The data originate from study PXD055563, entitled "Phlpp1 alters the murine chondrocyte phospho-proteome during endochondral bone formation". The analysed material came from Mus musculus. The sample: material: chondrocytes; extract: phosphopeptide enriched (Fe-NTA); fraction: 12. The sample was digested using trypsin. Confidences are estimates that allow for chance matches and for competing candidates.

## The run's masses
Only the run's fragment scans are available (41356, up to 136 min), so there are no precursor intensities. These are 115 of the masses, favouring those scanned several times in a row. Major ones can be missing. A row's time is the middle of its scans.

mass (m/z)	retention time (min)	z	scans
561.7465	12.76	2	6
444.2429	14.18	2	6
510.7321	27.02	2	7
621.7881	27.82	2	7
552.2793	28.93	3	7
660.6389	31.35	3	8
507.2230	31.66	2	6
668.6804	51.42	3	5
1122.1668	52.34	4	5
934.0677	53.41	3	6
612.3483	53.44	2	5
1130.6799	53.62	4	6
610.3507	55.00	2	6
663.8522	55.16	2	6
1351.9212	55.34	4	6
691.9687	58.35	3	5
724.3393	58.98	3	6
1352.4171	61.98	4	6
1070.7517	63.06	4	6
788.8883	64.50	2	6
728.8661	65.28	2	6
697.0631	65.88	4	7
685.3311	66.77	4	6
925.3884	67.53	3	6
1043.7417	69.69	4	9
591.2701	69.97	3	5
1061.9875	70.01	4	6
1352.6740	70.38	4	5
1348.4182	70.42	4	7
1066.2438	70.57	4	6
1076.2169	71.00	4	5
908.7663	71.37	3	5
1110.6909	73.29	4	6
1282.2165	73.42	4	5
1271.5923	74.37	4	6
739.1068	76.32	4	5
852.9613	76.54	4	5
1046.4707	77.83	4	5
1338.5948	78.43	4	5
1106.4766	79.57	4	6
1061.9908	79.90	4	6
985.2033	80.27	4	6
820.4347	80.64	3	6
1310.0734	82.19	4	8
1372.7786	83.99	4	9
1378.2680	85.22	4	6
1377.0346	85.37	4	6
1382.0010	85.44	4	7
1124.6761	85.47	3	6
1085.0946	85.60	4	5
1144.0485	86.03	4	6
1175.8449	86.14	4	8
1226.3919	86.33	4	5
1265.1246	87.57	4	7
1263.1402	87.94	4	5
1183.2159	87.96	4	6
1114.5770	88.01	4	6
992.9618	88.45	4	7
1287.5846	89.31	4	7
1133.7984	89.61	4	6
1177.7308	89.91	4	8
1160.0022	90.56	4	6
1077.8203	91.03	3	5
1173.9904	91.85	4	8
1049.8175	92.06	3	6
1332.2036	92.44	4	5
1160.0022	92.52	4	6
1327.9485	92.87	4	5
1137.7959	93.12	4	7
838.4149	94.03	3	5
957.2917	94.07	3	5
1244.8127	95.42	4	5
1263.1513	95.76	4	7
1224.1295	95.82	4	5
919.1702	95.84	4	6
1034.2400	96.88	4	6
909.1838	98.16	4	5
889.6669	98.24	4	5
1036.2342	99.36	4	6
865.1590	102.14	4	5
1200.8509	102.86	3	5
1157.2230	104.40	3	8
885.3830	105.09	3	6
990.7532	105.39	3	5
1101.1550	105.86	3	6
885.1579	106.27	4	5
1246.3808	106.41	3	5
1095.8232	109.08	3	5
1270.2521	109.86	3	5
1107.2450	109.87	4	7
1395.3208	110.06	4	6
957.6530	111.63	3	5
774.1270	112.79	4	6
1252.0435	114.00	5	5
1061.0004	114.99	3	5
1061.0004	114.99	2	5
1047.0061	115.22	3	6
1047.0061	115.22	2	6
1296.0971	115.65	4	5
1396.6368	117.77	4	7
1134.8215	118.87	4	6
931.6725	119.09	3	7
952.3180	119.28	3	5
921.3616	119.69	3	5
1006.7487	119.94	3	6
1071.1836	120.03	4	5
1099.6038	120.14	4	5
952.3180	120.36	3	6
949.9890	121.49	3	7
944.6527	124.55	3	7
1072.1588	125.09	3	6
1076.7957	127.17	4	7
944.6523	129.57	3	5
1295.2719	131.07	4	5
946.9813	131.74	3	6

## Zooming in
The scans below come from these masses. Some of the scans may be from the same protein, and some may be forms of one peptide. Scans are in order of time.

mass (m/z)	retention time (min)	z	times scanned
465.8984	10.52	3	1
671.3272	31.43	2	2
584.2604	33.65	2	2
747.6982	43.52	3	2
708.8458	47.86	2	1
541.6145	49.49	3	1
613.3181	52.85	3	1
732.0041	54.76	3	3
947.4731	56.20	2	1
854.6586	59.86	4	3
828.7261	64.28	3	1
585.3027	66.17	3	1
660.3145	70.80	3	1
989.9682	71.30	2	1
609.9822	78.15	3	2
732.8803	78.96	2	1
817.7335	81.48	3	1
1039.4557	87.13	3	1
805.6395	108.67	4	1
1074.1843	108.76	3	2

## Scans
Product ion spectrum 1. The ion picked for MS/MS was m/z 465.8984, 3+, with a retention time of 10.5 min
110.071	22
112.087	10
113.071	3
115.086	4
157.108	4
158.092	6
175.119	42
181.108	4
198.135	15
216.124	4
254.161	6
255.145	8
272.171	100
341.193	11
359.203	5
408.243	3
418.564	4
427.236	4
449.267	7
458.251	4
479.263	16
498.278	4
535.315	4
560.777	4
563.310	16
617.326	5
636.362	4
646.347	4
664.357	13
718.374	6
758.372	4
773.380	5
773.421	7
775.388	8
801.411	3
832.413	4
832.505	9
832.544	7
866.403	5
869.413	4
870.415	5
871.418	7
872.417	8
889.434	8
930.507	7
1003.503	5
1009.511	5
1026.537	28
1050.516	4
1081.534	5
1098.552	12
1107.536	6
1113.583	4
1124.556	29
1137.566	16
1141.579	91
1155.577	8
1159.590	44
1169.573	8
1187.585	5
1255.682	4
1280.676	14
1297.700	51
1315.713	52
Assignments: 175.12 -> y1 +R | 272.17 -> y2 +P | 449.27 -> b2 +[TMTpro]-SG | 563.31 -> b3 +N | 664.36 -> b4 +T | 801.41 -> b5 +H | 479.26 -> b6(2+) +R | 157.11 -> y1-18 | 158.09 -> y1-17 | 254.16 -> y2-18 | 255.15 -> y2-17 | 341.19 -> y3-98 | 646.35 -> b4-18 | 1026.54 -> b7-98 | 535.32 -> a3 | 636.36 -> a4 | 773.42 -> a5 | 110.07 -> immonium H | 112.09 -> immonium R-17
Proposed peptide: [TMTpro]-SGNTHRS[Phospho]PR (99%)

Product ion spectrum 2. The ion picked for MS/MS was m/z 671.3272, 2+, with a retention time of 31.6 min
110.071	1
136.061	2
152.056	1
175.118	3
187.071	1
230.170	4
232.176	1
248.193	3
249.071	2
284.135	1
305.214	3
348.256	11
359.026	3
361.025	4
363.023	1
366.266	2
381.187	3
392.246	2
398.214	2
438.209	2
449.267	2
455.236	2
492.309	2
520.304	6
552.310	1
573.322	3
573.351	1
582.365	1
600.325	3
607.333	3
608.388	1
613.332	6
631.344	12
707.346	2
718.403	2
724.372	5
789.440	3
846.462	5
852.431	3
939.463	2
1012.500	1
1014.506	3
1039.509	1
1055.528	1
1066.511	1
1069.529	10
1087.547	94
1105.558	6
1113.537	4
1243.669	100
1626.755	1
Assignments: 175.12 -> y1 +R | 392.25 -> b1 +[TMTpro]-S | 449.27 -> b2 +G | 520.30 -> b3 +A | 718.40 -> b5 +PT | 789.44 -> b6 +A | 846.46 -> b7 +G | 398.21 -> y4-98 | 455.24 -> y5-98 | 724.37 -> y8-98 | 852.43 -> y10-98 | 492.31 -> a3 | 305.21 -> intact tag
Proposed peptide: [TMTpro]-SGAPTAGPGS[Phospho]R (90%)

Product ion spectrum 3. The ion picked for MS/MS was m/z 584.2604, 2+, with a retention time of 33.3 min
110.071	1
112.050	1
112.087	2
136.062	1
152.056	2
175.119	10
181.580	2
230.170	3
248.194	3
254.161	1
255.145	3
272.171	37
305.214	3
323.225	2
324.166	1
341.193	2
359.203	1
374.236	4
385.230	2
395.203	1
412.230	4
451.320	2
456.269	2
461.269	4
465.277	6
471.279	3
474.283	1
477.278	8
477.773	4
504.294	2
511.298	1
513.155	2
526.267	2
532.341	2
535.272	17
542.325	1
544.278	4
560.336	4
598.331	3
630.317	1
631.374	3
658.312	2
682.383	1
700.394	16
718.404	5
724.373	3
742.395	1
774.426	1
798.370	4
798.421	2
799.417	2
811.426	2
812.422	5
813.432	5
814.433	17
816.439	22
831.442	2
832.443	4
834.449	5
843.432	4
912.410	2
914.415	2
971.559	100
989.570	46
Assignments: 175.12 -> y1 +R | 272.17 -> y2 +P | 658.31 -> b3 +[TMTpro]-S[Phospho]SV | 254.16 -> y2-18 | 255.15 -> y2-17 | 341.19 -> y3-98 | 412.23 -> y4-98 | 511.30 -> y5-98 | 598.33 -> y6-98 | 461.27 -> b2-98 | 560.34 -> b3-98 | 631.37 -> b4-98 | 798.37 -> b5-98 | 630.32 -> a3 | 535.27 -> p-98(2+) | 112.09 -> immonium R-17 | 305.21 -> intact tag
Proposed peptide: [TMTpro]-S[Phospho]SVAS[Phospho]PR (98%)

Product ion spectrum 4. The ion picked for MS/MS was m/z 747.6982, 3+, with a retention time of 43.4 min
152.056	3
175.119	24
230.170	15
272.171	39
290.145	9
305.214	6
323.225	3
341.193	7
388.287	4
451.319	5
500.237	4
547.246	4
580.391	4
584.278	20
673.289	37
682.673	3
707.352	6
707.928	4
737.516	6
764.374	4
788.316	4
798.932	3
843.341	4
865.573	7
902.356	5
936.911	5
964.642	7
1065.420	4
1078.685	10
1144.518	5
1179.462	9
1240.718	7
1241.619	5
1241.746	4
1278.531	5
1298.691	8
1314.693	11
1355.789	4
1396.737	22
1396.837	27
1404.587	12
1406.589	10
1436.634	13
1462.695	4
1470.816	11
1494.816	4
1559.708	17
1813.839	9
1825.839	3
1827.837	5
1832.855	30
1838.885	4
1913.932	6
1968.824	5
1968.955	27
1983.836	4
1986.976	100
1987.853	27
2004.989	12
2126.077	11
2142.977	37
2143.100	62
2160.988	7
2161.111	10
Assignments: 175.12 -> y1 +R | 290.15 -> y2 +D | 547.25 -> y4 +QE | 737.52 -> b1 +[TMTpro]-K[TMTpro] | 865.57 -> b2 +Q | 964.64 -> b3 +V | 1078.69 -> b4 +N | 1241.75 -> b5 +Y | 1355.79 -> b6 +N | 1470.82 -> b7 +D | 673.29 -> y6-98 | 788.32 -> y7-98 | 902.36 -> y8-98 | 1065.42 -> y9-98 | 1179.46 -> y10-98 | 1278.53 -> y11-98 | 1406.59 -> y12-98 | 798.93 -> b9-98(2+) | 305.21 -> intact tag
Proposed peptide: [TMTpro]-K[TMTpro]QVNYNDGS[Phospho]QEDR (99%)

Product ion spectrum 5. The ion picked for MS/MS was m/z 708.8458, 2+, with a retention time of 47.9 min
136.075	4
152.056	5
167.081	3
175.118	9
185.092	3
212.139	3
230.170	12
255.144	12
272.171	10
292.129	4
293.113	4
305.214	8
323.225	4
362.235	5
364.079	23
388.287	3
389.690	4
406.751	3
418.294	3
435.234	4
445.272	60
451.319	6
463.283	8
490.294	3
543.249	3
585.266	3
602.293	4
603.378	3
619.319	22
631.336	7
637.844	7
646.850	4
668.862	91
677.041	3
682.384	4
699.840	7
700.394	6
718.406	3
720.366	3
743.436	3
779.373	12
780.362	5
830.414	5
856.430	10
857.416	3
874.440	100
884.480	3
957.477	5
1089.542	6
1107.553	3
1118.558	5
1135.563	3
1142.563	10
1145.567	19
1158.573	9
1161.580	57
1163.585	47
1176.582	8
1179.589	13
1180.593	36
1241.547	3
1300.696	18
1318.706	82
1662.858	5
Assignments: 175.12 -> y1 +R | 272.17 -> y2 +P | 435.23 -> y3 +Y | 619.32 -> y5 +PS | 720.37 -> y6 +T | 874.44 -> y8 +PG | 362.24 -> b1 +[TMTpro]-G | 543.25 -> b2 +T[Phospho] | 255.14 -> y2-17 | 602.29 -> y5-17 | 856.43 -> y8-18 | 857.42 -> y8-17 | 957.48 -> y9-98 | 445.27 -> b2-98 | 700.39 -> b5-98 | 780.36 -> b5-18 | 884.48 -> b7-98 | 699.84 -> p-18(2+) | 136.08 -> immonium Y | 305.21 -> intact tag
Proposed peptide: [TMTpro]-GT[Phospho]PGTPSYPR (99%)

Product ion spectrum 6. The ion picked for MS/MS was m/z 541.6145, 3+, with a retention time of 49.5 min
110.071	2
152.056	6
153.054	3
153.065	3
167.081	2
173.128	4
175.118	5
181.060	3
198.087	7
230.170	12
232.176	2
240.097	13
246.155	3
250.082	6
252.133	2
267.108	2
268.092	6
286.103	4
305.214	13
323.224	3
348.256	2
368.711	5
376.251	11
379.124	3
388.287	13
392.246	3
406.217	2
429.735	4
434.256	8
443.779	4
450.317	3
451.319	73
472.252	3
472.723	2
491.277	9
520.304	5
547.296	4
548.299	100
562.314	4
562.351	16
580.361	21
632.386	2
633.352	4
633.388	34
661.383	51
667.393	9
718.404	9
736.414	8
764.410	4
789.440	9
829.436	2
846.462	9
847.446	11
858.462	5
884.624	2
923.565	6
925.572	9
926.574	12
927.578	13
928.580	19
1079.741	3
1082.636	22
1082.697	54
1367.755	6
Assignments: 451.32 -> y1 +K[TMTpro] | 580.36 -> y2 +E | 667.39 -> y3 +S | 434.26 -> b1 +[TMTpro]-E | 491.28 -> b2 +G | 548.30 -> b3 +G | 661.38 -> b4 +I | 789.44 -> b5 +Q | 562.35 -> y2-18 | 736.41 -> y4-98 | 368.71 -> y4-98(2+) | 472.72 -> y5-18(2+) | 858.46 -> b6-98 | 520.30 -> a3 | 633.39 -> a4 | 305.21 -> intact tag
Proposed peptide: [TMTpro]-EGGIQS[Phospho]SEK[TMTpro] (98%)

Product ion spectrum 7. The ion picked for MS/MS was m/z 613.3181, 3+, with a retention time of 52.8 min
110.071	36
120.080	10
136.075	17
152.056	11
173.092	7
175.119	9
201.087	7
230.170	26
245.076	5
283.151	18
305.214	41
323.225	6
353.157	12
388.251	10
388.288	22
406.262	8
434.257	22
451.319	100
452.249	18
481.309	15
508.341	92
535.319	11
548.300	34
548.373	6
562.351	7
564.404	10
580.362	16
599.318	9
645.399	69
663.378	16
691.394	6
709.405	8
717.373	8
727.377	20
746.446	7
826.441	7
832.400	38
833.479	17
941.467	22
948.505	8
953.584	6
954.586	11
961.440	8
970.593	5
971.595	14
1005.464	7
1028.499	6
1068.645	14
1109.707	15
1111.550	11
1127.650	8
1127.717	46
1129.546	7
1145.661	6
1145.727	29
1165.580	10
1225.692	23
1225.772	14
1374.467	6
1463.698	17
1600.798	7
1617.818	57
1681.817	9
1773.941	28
Assignments: none made
Proposed peptide: unknown

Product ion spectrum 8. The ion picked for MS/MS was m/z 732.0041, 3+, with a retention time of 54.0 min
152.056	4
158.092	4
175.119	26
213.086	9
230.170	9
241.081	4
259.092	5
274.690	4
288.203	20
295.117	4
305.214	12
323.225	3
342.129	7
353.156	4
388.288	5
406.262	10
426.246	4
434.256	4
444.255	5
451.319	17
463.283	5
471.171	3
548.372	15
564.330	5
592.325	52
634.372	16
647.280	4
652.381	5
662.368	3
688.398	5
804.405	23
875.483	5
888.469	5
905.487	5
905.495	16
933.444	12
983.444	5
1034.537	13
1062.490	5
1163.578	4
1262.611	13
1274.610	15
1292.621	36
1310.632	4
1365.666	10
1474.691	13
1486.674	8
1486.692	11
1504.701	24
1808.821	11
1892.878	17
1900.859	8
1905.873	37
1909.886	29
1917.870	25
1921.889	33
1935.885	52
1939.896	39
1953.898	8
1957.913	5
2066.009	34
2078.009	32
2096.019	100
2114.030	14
Assignments: 175.12 -> y1 +R | 288.20 -> y2 +I | 406.26 -> b1 +[TMTpro]-T | 463.28 -> b2 +G | 592.33 -> b3 +E | 804.41 -> b5 +PD | 933.44 -> b6 +E | 1062.49 -> b7 +E | 158.09 -> y1-17 | 444.26 -> y4-98 | 905.50 -> y8-98 | 1034.54 -> y9-98 | 1163.58 -> y10-98 | 1292.62 -> y11-98 | 1504.70 -> y13-98 | 1808.82 -> b14-98 | 564.33 -> a3 | 342.13 -> internal EPD | 471.17 -> internal EPDE | 305.21 -> intact tag
Proposed peptide: [TMTpro]-TGEPDEEEGTFRSS[Phospho]IR (70%); else [TMTpro]-TGEPDEEEGTFRS[Phospho]SIR (25%)
The doubt is over which residue is modified.

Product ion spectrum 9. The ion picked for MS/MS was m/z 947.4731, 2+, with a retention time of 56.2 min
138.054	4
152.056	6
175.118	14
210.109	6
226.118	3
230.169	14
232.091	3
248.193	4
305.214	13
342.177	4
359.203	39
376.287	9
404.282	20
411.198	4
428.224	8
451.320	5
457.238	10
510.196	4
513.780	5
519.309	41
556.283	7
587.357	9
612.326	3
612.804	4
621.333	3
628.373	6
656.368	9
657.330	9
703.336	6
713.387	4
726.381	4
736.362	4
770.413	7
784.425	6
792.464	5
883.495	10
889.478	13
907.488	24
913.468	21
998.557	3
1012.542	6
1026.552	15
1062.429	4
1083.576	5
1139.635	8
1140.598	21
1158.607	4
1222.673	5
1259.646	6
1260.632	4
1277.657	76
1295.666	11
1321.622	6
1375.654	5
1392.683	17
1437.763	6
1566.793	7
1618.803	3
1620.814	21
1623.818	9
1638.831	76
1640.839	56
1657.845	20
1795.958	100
Assignments: 175.12 -> y1 +R | 359.20 -> y3 +PS | 404.28 -> b1 +[TMTpro]-V | 519.31 -> b2 +D | 656.37 -> b3 +H | 713.39 -> b4 +G | 784.43 -> b5 +A | 913.47 -> b6 +E | 1026.55 -> b7 +I | 513.78 -> b7(2+) | 1139.64 -> b8 +I | 342.18 -> y3-17 | 428.22 -> y4-98 | 556.28 -> y5-98 | 657.33 -> y6-98 | 770.41 -> y7-98 | 883.50 -> y8-98 | 1012.54 -> y9-98 | 1083.58 -> y10-98 | 1140.60 -> y11-98 | 1277.66 -> y12-98 | 1392.68 -> y13-98 | 1222.67 -> b9-18 | 1437.76 -> b11-98 | 376.29 -> a1 | 628.37 -> a3 | 998.56 -> a7 | 510.20 -> internal ITQS[Phospho] | 305.21 -> intact tag
Proposed peptide: [TMTpro]-VDHGAEIITQS[Phospho]PSR (99%)

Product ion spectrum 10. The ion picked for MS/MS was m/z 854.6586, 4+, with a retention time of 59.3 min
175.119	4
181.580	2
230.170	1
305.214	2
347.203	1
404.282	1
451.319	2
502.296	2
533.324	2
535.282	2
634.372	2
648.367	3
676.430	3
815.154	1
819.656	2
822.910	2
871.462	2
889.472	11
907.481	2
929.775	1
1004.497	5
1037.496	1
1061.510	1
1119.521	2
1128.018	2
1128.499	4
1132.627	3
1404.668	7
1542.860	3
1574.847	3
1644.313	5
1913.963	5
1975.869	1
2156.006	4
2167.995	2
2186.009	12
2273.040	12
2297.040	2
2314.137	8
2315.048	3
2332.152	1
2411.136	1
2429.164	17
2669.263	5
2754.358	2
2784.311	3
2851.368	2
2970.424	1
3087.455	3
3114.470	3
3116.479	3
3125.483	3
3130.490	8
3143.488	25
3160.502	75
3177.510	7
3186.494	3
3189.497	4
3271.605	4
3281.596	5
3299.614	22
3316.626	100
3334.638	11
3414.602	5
Assignments: 175.12 -> y1 +R | 347.20 -> y3 +AT | 535.28 -> y5 +ST | 648.37 -> y6 +I | 404.28 -> b1 +[TMTpro]-V | 533.32 -> b2 +E | 634.37 -> b3 +T | 502.30 -> b6(2+) +VNR | 1132.63 -> b7 +E | 1574.85 -> b11 | 1913.96 -> b14 +HSD | 2314.14 -> b17 +RED | 2429.16 -> b18 +D | 889.47 -> y9-98 | 1004.50 -> y10-98 | 1119.52 -> y11-98 | 1404.67 -> y13-98 | 1975.87 -> y18-98 | 2186.01 -> y20-98 | 2315.05 -> y21-98 | 2411.14 -> b18-18 | 305.21 -> intact tag
Proposed peptide: [TMTpro]-VETVNREPLTMHSDREDDTAS[Phospho]ISTATR (60%); else [TMTpro]-VETVNREPLTMHSDREDDT[Phospho]ASISTATR (35%)
The doubt is over which residue is modified.

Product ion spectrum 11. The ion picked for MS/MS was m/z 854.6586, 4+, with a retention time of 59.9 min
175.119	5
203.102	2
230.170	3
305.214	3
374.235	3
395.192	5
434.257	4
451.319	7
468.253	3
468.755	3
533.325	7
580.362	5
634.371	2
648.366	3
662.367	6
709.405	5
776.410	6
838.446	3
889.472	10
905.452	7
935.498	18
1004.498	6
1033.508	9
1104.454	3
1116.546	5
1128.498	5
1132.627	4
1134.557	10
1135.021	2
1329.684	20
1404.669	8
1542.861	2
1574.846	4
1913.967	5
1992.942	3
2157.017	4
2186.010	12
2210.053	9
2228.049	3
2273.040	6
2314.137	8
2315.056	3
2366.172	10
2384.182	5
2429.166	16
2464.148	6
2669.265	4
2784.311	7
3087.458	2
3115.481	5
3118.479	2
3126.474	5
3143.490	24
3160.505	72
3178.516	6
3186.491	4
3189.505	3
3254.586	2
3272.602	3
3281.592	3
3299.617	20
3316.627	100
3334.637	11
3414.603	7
Assignments: 175.12 -> y1 +R | 648.37 -> y6 | 533.33 -> b2 +[TMTpro]-VE | 634.37 -> b3 +T | 1132.63 -> b7 | 1574.85 -> b11 | 1913.97 -> b14 +HSD | 2314.14 -> b17 +RED | 2429.17 -> b18 +D | 889.47 -> y9-98 | 1004.50 -> y10-98 | 1404.67 -> y13-98 | 2186.01 -> y20-98 | 2315.06 -> y21-98 | 305.21 -> intact tag
Proposed peptide: [TMTpro]-VETVNREPLTMHSDREDDTAS[Phospho]ISTATR (55%); else [TMTpro]-VETVNREPLTMHSDREDDT[Phospho]ASISTATR (30%); else other (15%)
The doubt is over which residue is modified.

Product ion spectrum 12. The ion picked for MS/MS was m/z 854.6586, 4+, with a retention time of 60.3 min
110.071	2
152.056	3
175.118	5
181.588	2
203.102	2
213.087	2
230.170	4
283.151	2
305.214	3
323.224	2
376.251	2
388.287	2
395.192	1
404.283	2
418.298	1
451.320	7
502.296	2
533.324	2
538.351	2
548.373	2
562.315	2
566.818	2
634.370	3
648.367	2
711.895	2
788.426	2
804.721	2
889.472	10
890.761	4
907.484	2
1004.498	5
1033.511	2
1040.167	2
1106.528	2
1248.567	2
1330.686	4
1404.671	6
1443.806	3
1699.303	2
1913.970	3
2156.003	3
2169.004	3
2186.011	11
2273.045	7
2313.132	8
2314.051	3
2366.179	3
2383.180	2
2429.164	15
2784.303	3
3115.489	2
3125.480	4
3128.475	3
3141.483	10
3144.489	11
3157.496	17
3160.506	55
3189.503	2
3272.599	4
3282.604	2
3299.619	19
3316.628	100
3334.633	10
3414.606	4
Assignments: 175.12 -> y1 +R | 648.37 -> y6 | 404.28 -> b1 +[TMTpro]-V | 533.32 -> b2 +E | 634.37 -> b3 +T | 502.30 -> b6(2+) +VNR | 566.82 -> b7(2+) +E | 1443.81 -> b10 +PLT | 1913.97 -> b14 | 2429.16 -> b18 | 788.43 -> y8-98 | 889.47 -> y9-98 | 1004.50 -> y10-98 | 1248.57 -> y12-98 | 1404.67 -> y13-98 | 2186.01 -> y20-98 | 110.07 -> immonium H | 305.21 -> intact tag
Proposed peptide: [TMTpro]-VETVNREPLTMHSDREDDTAS[Phospho]ISTATR (80%); else [TMTpro]-VETVNREPLTMHSDREDDT[Phospho]ASISTATR (10%)
The doubt is over which residue is modified.

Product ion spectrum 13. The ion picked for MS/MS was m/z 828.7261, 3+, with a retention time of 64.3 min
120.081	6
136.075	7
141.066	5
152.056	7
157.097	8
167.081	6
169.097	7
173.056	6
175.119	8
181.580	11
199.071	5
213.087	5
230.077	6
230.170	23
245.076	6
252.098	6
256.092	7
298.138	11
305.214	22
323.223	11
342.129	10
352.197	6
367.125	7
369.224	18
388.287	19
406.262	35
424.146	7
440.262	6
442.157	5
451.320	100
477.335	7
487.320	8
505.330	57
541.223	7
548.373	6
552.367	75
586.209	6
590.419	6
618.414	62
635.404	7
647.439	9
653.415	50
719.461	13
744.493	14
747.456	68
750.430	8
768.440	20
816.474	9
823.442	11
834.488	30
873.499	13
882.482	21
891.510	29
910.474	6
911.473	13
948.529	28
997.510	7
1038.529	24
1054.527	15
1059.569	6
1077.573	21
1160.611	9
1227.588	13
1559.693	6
Assignments: 451.32 -> y1 +K[TMTpro] | 552.37 -> y2 +T | 653.42 -> y3 +T | 768.44 -> y4 +D | 882.48 -> y5 +N | 997.51 -> y6 +D | 1054.53 -> y7 +G | 406.26 -> b1 +[TMTpro]-T | 505.33 -> b2 +V | 618.41 -> b3 +L | 747.46 -> b4 +E | 834.49 -> b5 +S | 891.51 -> b6 +G | 948.53 -> b7 +G | 1077.57 -> b8 +E | 635.40 -> y3-18 | 750.43 -> y4-18 | 487.32 -> b2-18 | 816.47 -> b5-18 | 873.50 -> b6-18 | 1059.57 -> b8-18 | 1160.61 -> b9-98 | 477.34 -> a2 | 590.42 -> a3 | 719.46 -> a4 | 173.06 -> internal GD | 230.08 -> internal DN | 305.21 -> intact tag
Proposed peptide: [TMTpro]-TVLESGGET[Phospho]GDGDNDTTK[TMTpro] (99%)

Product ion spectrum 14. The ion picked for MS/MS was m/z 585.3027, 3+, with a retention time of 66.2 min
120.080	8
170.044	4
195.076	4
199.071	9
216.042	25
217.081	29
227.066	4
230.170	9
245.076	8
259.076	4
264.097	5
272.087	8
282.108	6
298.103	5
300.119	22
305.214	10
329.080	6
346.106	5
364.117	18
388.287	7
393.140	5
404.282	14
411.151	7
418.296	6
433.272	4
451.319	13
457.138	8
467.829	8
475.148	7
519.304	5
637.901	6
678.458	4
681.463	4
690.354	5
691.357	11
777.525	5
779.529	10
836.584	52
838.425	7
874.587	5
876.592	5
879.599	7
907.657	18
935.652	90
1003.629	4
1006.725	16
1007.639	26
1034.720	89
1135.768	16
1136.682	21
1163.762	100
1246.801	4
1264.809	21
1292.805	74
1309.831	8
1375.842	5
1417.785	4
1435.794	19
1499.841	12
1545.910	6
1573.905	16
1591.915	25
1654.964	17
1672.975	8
Assignments: 404.28 -> b1 +[TMTpro]-V | 836.58 -> b2 +K[TMTpro] | 935.65 -> b3 +V | 1034.72 -> b4 +V | 1163.76 -> b5 +E | 1292.81 -> b6 +E | 217.08 -> y2-98 | 364.12 -> y3-98 | 637.90 -> b6-18(2+) | 1375.84 -> b7-64 | 907.66 -> a3 | 1006.73 -> a4 | 1135.77 -> a5 | 1264.81 -> a6 | 305.21 -> intact tag
Proposed peptide: [TMTpro]-VK[TMTpro]VVEEM[Oxidation]S[Phospho]E (99%)

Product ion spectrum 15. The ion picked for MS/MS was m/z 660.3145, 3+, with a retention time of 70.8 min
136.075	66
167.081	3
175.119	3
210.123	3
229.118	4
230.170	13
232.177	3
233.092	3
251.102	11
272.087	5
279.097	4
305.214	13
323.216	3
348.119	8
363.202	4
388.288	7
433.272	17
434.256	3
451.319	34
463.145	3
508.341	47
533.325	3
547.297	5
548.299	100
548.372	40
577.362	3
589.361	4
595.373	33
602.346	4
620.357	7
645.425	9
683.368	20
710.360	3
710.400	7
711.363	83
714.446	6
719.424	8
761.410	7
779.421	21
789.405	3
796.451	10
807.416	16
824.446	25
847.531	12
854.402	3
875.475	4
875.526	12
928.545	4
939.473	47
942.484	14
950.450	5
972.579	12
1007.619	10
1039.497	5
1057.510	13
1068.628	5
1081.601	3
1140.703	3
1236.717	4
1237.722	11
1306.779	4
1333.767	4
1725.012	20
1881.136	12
Assignments: 451.32 -> y1 +K[TMTpro] | 508.34 -> y2 +G | 595.37 -> y3 +S | 710.40 -> y4 +D | 433.27 -> b1 +[TMTpro]-Q | 548.30 -> b2 +D | 711.36 -> b3 +Y | 824.45 -> b4 +I | 939.47 -> b5 +D | 577.36 -> y3-18 | 779.42 -> y5-98 | 942.48 -> y6-98 | 1057.51 -> y7-98 | 807.42 -> b4-17 | 683.37 -> a3 | 796.45 -> a4 | 229.12 -> internal ID | 251.10 -> internal DY-28 | 279.10 -> internal DY | 136.08 -> immonium Y | 305.21 -> intact tag
Proposed peptide: [TMTpro]-QDYIDYS[Phospho]DSGK[TMTpro] (99%)

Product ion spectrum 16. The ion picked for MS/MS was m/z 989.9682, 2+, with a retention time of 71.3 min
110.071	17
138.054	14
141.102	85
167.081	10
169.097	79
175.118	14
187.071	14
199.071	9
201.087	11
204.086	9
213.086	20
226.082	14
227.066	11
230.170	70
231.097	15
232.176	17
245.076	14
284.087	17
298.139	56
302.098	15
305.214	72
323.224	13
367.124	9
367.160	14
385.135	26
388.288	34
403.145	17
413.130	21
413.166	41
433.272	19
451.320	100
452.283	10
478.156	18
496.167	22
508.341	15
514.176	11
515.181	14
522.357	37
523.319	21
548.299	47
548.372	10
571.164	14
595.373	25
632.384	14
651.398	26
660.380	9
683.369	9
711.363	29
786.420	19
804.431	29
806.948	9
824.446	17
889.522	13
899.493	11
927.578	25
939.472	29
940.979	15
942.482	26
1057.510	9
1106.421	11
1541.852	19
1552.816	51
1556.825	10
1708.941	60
The same neutral mass as scan 15, in a different charge state and at about the same time. Shared peaks include that scan's b1, b2, b3, b4, b5, y1, y2 and y3.
Assignments: 451.32 -> y1 +K[TMTpro] | 508.34 -> y2 +G | 595.37 -> y3 +S | 433.27 -> b1 +[TMTpro]-Q | 548.30 -> b2 +D | 711.36 -> b3 +Y | 824.45 -> b4 +I | 939.47 -> b5 +D | 942.48 -> y6-98 | 1057.51 -> y7-98 | 683.37 -> a3 | 940.98 -> p-98(2+) | 305.21 -> intact tag
Proposed peptide: [TMTpro]-QDYIDYS[Phospho]DSGK[TMTpro] (98%)

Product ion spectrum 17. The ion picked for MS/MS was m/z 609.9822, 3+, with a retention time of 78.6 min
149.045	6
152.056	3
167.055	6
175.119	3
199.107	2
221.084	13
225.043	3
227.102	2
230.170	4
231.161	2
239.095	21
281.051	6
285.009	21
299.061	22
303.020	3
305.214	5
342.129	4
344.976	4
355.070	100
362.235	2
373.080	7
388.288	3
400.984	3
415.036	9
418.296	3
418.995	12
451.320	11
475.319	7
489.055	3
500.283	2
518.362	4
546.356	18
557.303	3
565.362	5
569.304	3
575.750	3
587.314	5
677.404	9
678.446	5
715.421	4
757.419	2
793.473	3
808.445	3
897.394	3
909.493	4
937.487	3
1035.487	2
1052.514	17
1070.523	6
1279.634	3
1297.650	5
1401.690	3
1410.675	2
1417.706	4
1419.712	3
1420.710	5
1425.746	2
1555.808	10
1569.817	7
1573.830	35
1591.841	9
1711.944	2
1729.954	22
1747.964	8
Assignments: 451.32 -> y1 +K[TMTpro] | 565.36 -> y2 +N | 678.45 -> y3 +L | 793.47 -> y4 +D | 231.16 -> b1(2+) +[TMTpro]-R | 575.75 -> b6(2+) | 677.40 -> b3-98 | 808.45 -> b4-98 | 937.49 -> b5-98 | 1052.51 -> b6-98 | 1279.63 -> b8-98 | 305.21 -> intact tag
Proposed peptide: [TMTpro]-RFS[Phospho]MEDLNK[TMTpro] (90%)

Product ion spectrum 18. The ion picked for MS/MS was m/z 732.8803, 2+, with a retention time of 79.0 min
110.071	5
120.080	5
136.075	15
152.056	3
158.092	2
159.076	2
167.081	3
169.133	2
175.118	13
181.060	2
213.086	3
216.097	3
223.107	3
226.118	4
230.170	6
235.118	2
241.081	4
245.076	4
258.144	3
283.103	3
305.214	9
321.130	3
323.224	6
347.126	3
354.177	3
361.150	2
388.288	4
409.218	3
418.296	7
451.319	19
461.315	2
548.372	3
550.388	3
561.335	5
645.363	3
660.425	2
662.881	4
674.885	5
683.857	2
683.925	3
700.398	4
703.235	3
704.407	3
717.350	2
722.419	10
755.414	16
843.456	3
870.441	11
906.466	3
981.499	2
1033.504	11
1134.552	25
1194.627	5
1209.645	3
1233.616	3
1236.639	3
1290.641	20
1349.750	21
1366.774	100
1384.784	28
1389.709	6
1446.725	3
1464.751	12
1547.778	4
Assignments: 175.12 -> y1 +R | 409.22 -> y3 +SF | 722.42 -> y6 +SLL | 461.32 -> b1 +[TMTpro]-R | 1290.64 -> b8 | 158.09 -> y1-17 | 704.41 -> y6-18 | 906.47 -> y8-98 | 645.36 -> b3-98 | 1464.75 -> p | 120.08 -> immonium F | 305.21 -> intact tag
Proposed peptide: [TMTpro]-RS[Phospho]DSLLSFR (85%); else other (15%)

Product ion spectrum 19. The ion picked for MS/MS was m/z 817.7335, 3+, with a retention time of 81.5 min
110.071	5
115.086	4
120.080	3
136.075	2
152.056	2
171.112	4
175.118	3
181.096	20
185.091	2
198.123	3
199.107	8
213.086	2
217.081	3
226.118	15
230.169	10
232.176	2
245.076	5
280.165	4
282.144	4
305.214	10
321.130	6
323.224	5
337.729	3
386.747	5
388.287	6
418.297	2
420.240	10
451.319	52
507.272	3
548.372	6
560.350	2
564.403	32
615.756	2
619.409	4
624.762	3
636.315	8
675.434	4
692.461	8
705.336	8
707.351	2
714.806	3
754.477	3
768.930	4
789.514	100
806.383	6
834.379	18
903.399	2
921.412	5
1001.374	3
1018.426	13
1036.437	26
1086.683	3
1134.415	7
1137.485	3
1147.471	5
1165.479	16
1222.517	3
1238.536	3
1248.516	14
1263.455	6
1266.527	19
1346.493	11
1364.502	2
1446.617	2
Assignments: 451.32 -> y1 +K[TMTpro] | 564.40 -> y2 +L | 692.46 -> y3 +Q | 789.51 -> y4 +P | 1086.68 -> y7 +PTV | 420.24 -> b1 +[TMTpro]-D | 507.27 -> b2 +S | 636.32 -> b3 +E | 1134.42 -> b7 | 1263.46 -> b8 +E | 1364.50 -> b9 +T | 675.43 -> y3-17 | 386.75 -> y4-17(2+) | 705.34 -> b4-98 | 834.38 -> b5-98 | 921.41 -> b6-98 | 1001.37 -> b6-18 | 1036.44 -> b7-98 | 1165.48 -> b8-98 | 1266.53 -> b9-98 | 1346.49 -> b9-18 | 171.11 -> internal TP-28 | 181.10 -> internal TP-18 | 198.12 -> internal PQ-28 | 199.11 -> internal TP | 217.08 -> internal SE | 226.12 -> internal PQ | 245.08 -> internal DE | 305.21 -> intact tag
Proposed peptide: [TMTpro]-DSES[Phospho]ESDETPTVPQLK[TMTpro] via the M+1 peak (95%)

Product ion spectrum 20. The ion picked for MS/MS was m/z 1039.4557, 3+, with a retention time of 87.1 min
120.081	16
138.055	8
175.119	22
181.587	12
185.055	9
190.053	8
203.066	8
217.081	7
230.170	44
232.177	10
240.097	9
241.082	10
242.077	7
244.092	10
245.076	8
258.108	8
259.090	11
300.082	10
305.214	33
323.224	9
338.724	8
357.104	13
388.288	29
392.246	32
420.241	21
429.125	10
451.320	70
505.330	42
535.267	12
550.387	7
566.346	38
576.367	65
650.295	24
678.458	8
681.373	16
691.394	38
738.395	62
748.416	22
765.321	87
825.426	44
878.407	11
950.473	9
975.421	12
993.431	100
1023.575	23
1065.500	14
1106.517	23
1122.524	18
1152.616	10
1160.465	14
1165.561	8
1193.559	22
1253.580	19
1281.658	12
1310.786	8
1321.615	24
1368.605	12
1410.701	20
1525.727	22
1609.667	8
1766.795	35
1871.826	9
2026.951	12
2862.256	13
Assignments: none made
Proposed peptide: unassigned

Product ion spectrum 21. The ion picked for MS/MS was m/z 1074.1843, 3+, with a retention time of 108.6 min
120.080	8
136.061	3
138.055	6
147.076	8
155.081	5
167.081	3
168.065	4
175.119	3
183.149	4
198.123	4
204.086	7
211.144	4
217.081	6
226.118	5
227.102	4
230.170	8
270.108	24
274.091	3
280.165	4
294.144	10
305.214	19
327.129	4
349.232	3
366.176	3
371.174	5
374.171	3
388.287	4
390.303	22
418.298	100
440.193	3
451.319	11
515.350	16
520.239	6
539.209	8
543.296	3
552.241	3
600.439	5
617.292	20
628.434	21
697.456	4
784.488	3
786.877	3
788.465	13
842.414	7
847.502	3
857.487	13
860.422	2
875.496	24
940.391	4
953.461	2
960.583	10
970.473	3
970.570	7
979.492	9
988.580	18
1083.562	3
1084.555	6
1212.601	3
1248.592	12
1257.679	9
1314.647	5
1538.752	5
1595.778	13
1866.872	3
Assignments: 147.08 -> y1 +Q | 294.14 -> y2 +F | 520.24 -> y4 +PE | 617.29 -> y5 +P | 940.39 -> y7 +RS[Phospho] | 418.30 -> b1 +[TMTpro]-L | 515.35 -> b2 +P | 628.43 -> b3 +L | 788.47 -> b4 +C[Carbamidomethyl] | 875.50 -> b5 +S | 988.58 -> b6 +L | 1257.68 -> b9 +PGD | 842.41 -> y7-98 | 970.47 -> y8-98 | 1083.56 -> y9-98 | 1212.60 -> y10-98 | 1538.75 -> y13-98 | 1595.78 -> y14-98 | 857.49 -> b5-18 | 970.57 -> b6-18 | 390.30 -> a1 | 600.44 -> a3 | 847.50 -> a5 | 960.58 -> a6 | 155.08 -> internal PG | 183.15 -> internal PL-28 | 198.12 -> internal PQ-28 | 211.14 -> internal PL | 226.12 -> internal PQ | 227.10 -> internal PE | 270.11 -> internal PGD | 327.13 -> internal GDPG | 371.17 -> internal PLC[Carbamidomethyl] | 374.17 -> internal PEF | 539.21 -> internal PGDPGD | 552.24 -> internal PGDGPQ | 120.08 -> immonium F | 305.21 -> intact tag
Proposed peptide: [TMTpro]-LPLC[Carbamidomethyl]SLPGDPGDGPQTELQRS[Phospho]PPEFQ via the M+1 peak (99%)

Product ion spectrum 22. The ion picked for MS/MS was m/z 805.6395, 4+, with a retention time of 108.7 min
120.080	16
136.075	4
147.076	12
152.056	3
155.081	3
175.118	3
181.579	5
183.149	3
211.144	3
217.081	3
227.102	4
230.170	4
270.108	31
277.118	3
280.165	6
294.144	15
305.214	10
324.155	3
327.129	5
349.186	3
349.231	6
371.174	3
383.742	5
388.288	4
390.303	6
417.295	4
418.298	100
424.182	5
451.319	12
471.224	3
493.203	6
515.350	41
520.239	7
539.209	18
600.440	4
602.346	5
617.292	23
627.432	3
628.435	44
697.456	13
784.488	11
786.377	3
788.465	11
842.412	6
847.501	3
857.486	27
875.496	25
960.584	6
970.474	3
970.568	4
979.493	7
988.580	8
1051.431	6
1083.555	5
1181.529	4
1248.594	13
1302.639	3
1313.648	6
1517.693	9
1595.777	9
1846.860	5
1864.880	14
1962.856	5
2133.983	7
Assignments: 147.08 -> y1 +Q | 294.14 -> y2 +F | 520.24 -> y4 +PE | 617.29 -> y5 +P | 1181.53 -> y9 | 1962.86 -> y17 | 418.30 -> b1 +[TMTpro]-L | 515.35 -> b2 +P | 628.44 -> b3 +L | 788.47 -> b4 +C[Carbamidomethyl] | 875.50 -> b5 +S | 988.58 -> b6 +L | 277.12 -> y2-17 | 842.41 -> y7-98 | 970.47 -> y8-98 | 1051.43 -> y8-17 | 1083.56 -> y9-98 | 1313.65 -> y11-98 | 1595.78 -> y14-98 | 1864.88 -> y17-98 | 2133.98 -> y20-98 | 857.49 -> b5-18 | 970.57 -> b6-18 | 390.30 -> a1 | 600.44 -> a3 | 847.50 -> a5 | 960.58 -> a6 | 155.08 -> internal PG | 183.15 -> internal PL-28 | 211.14 -> internal PL | 227.10 -> internal PE | 270.11 -> internal PGD | 324.16 -> internal PPE | 327.13 -> internal GDPG | 371.17 -> internal PLC[Carbamidomethyl] | 424.18 -> internal PGDPG | 471.22 -> internal PPEF | 539.21 -> internal PGDPGD | 120.08 -> immonium F | 305.21 -> intact tag
Proposed peptide: [TMTpro]-LPLC[Carbamidomethyl]SLPGDPGDGPQTELQRS[Phospho]PPEFQ (99%)

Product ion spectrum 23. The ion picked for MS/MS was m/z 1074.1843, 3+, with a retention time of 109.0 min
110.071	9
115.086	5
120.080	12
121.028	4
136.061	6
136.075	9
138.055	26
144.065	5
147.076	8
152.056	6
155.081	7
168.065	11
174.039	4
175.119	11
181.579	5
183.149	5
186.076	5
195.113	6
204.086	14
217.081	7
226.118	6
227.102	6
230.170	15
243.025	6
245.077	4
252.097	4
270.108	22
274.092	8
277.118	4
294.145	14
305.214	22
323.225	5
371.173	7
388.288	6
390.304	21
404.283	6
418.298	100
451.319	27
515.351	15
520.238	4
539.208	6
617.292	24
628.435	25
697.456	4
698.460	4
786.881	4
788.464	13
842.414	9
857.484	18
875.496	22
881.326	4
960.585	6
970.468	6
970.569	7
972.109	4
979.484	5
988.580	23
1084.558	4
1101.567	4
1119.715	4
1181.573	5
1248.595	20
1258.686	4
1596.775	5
Assignments: 147.08 -> y1 +Q | 294.15 -> y2 +F | 520.24 -> y4 +PE | 617.29 -> y5 +P | 418.30 -> b1 +[TMTpro]-L | 515.35 -> b2 +P | 628.44 -> b3 +L | 788.46 -> b4 +C[Carbamidomethyl] | 875.50 -> b5 +S | 988.58 -> b6 +L | 277.12 -> y2-17 | 842.41 -> y7-98 | 970.47 -> y8-98 | 857.48 -> b5-18 | 970.57 -> b6-18 | 390.30 -> a1 | 960.59 -> a6 | 155.08 -> internal PG | 195.11 -> internal PP | 226.12 -> internal PQ | 227.10 -> internal PE | 270.11 -> internal PGD | 371.17 -> internal PLC[Carbamidomethyl] | 539.21 -> internal PGDPGD | 120.08 -> immonium F | 305.21 -> intact tag
Proposed peptide: [TMTpro]-LPLC[Carbamidomethyl]SLPGDPGDGPQTELQRS[Phospho]PPEFQ via the M+1 peak (80%); else [TMTpro]-LPLC[Carbamidomethyl]SLPGDPGDGPQT[Phospho]ELQRSPPEFQ via the M+1 peak (10%)
The doubt is over which residue is modified.

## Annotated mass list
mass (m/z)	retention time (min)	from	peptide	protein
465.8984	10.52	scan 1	[TMTpro]-SGNTHRS[Phospho]PR	Cdc42ep1
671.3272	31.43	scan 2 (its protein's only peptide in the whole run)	[TMTpro]-SGAPTAGPGS[Phospho]R	Cct4 (rests on one peptide)
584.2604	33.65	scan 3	[TMTpro]-S[Phospho]SVAS[Phospho]PR	Map2
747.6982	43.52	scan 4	[TMTpro]-K[TMTpro]QVNYNDGS[Phospho]QEDR	Chd4
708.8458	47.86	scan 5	[TMTpro]-GT[Phospho]PGTPSYPR	Map2
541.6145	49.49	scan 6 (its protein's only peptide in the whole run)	[TMTpro]-EGGIQS[Phospho]SEK[TMTpro]	Trappc8 (rests on one peptide)
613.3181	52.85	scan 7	unknown	-
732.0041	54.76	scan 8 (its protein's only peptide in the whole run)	[TMTpro]-TGEPDEEEGTFRSS[Phospho]IR (site uncertain)	Fxyd1 (rests on one peptide)
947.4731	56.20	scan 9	[TMTpro]-VDHGAEIITQS[Phospho]PSR	Map2
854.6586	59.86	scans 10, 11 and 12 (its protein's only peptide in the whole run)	[TMTpro]-VETVNREPLTMHSDREDDTAS[Phospho]ISTATR (site uncertain)	Kirrel1 (rests on one peptide)
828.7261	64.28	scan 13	[TMTpro]-TVLESGGET[Phospho]GDGDNDTTK[TMTpro]	Dkc1
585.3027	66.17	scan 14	[TMTpro]-VK[TMTpro]VVEEM[Oxidation]S[Phospho]E	Dkc1
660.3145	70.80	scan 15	[TMTpro]-QDYIDYS[Phospho]DSGK[TMTpro]	Dkc1
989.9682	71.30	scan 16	[TMTpro]-QDYIDYS[Phospho]DSGK[TMTpro]	Dkc1
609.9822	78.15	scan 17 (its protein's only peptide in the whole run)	[TMTpro]-RFS[Phospho]MEDLNK[TMTpro]	Cdk18 (rests on one peptide)
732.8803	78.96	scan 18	[TMTpro]-RS[Phospho]DSLLSFR	Cdc42ep1
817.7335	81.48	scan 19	[TMTpro]-DSES[Phospho]ESDETPTVPQLK[TMTpro] via the M+1 peak	Dkc1
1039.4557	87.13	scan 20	unknown	-
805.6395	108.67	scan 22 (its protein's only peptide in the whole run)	[TMTpro]-LPLC[Carbamidomethyl]SLPGDPGDGPQTELQRS[Phospho]PPEFQ	Atxn7l3b (rests on one peptide)
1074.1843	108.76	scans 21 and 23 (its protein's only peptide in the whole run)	[TMTpro]-LPLC[Carbamidomethyl]SLPGDPGDGPQTELQRS[Phospho]PPEFQ via the M+1 peak	Atxn7l3b (rests on one peptide)

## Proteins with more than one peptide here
- Scans 1 and 18: 2 peptides of CDC42 effector protein 1 (Cdc42ep1, A0A0R4J0S1). These scans cover residues 71-79 and 204-212 of its 409 residues.
- Scans 3, 5 and 9: 3 peptides of Microtubule-associated protein 2 (Map2, P20357). These scans cover residues 1619-1628 and 1773-1793 of its 1828 residues.
- Scans 13, 14, 15, 16 and 19: 4 peptides of H/ACA ribonucleoprotein complex subunit DKC1 (Dkc1, Q9ESX5). These scans cover residues 414-424, 450-465, 477-494 and 501-509 of its 509 residues.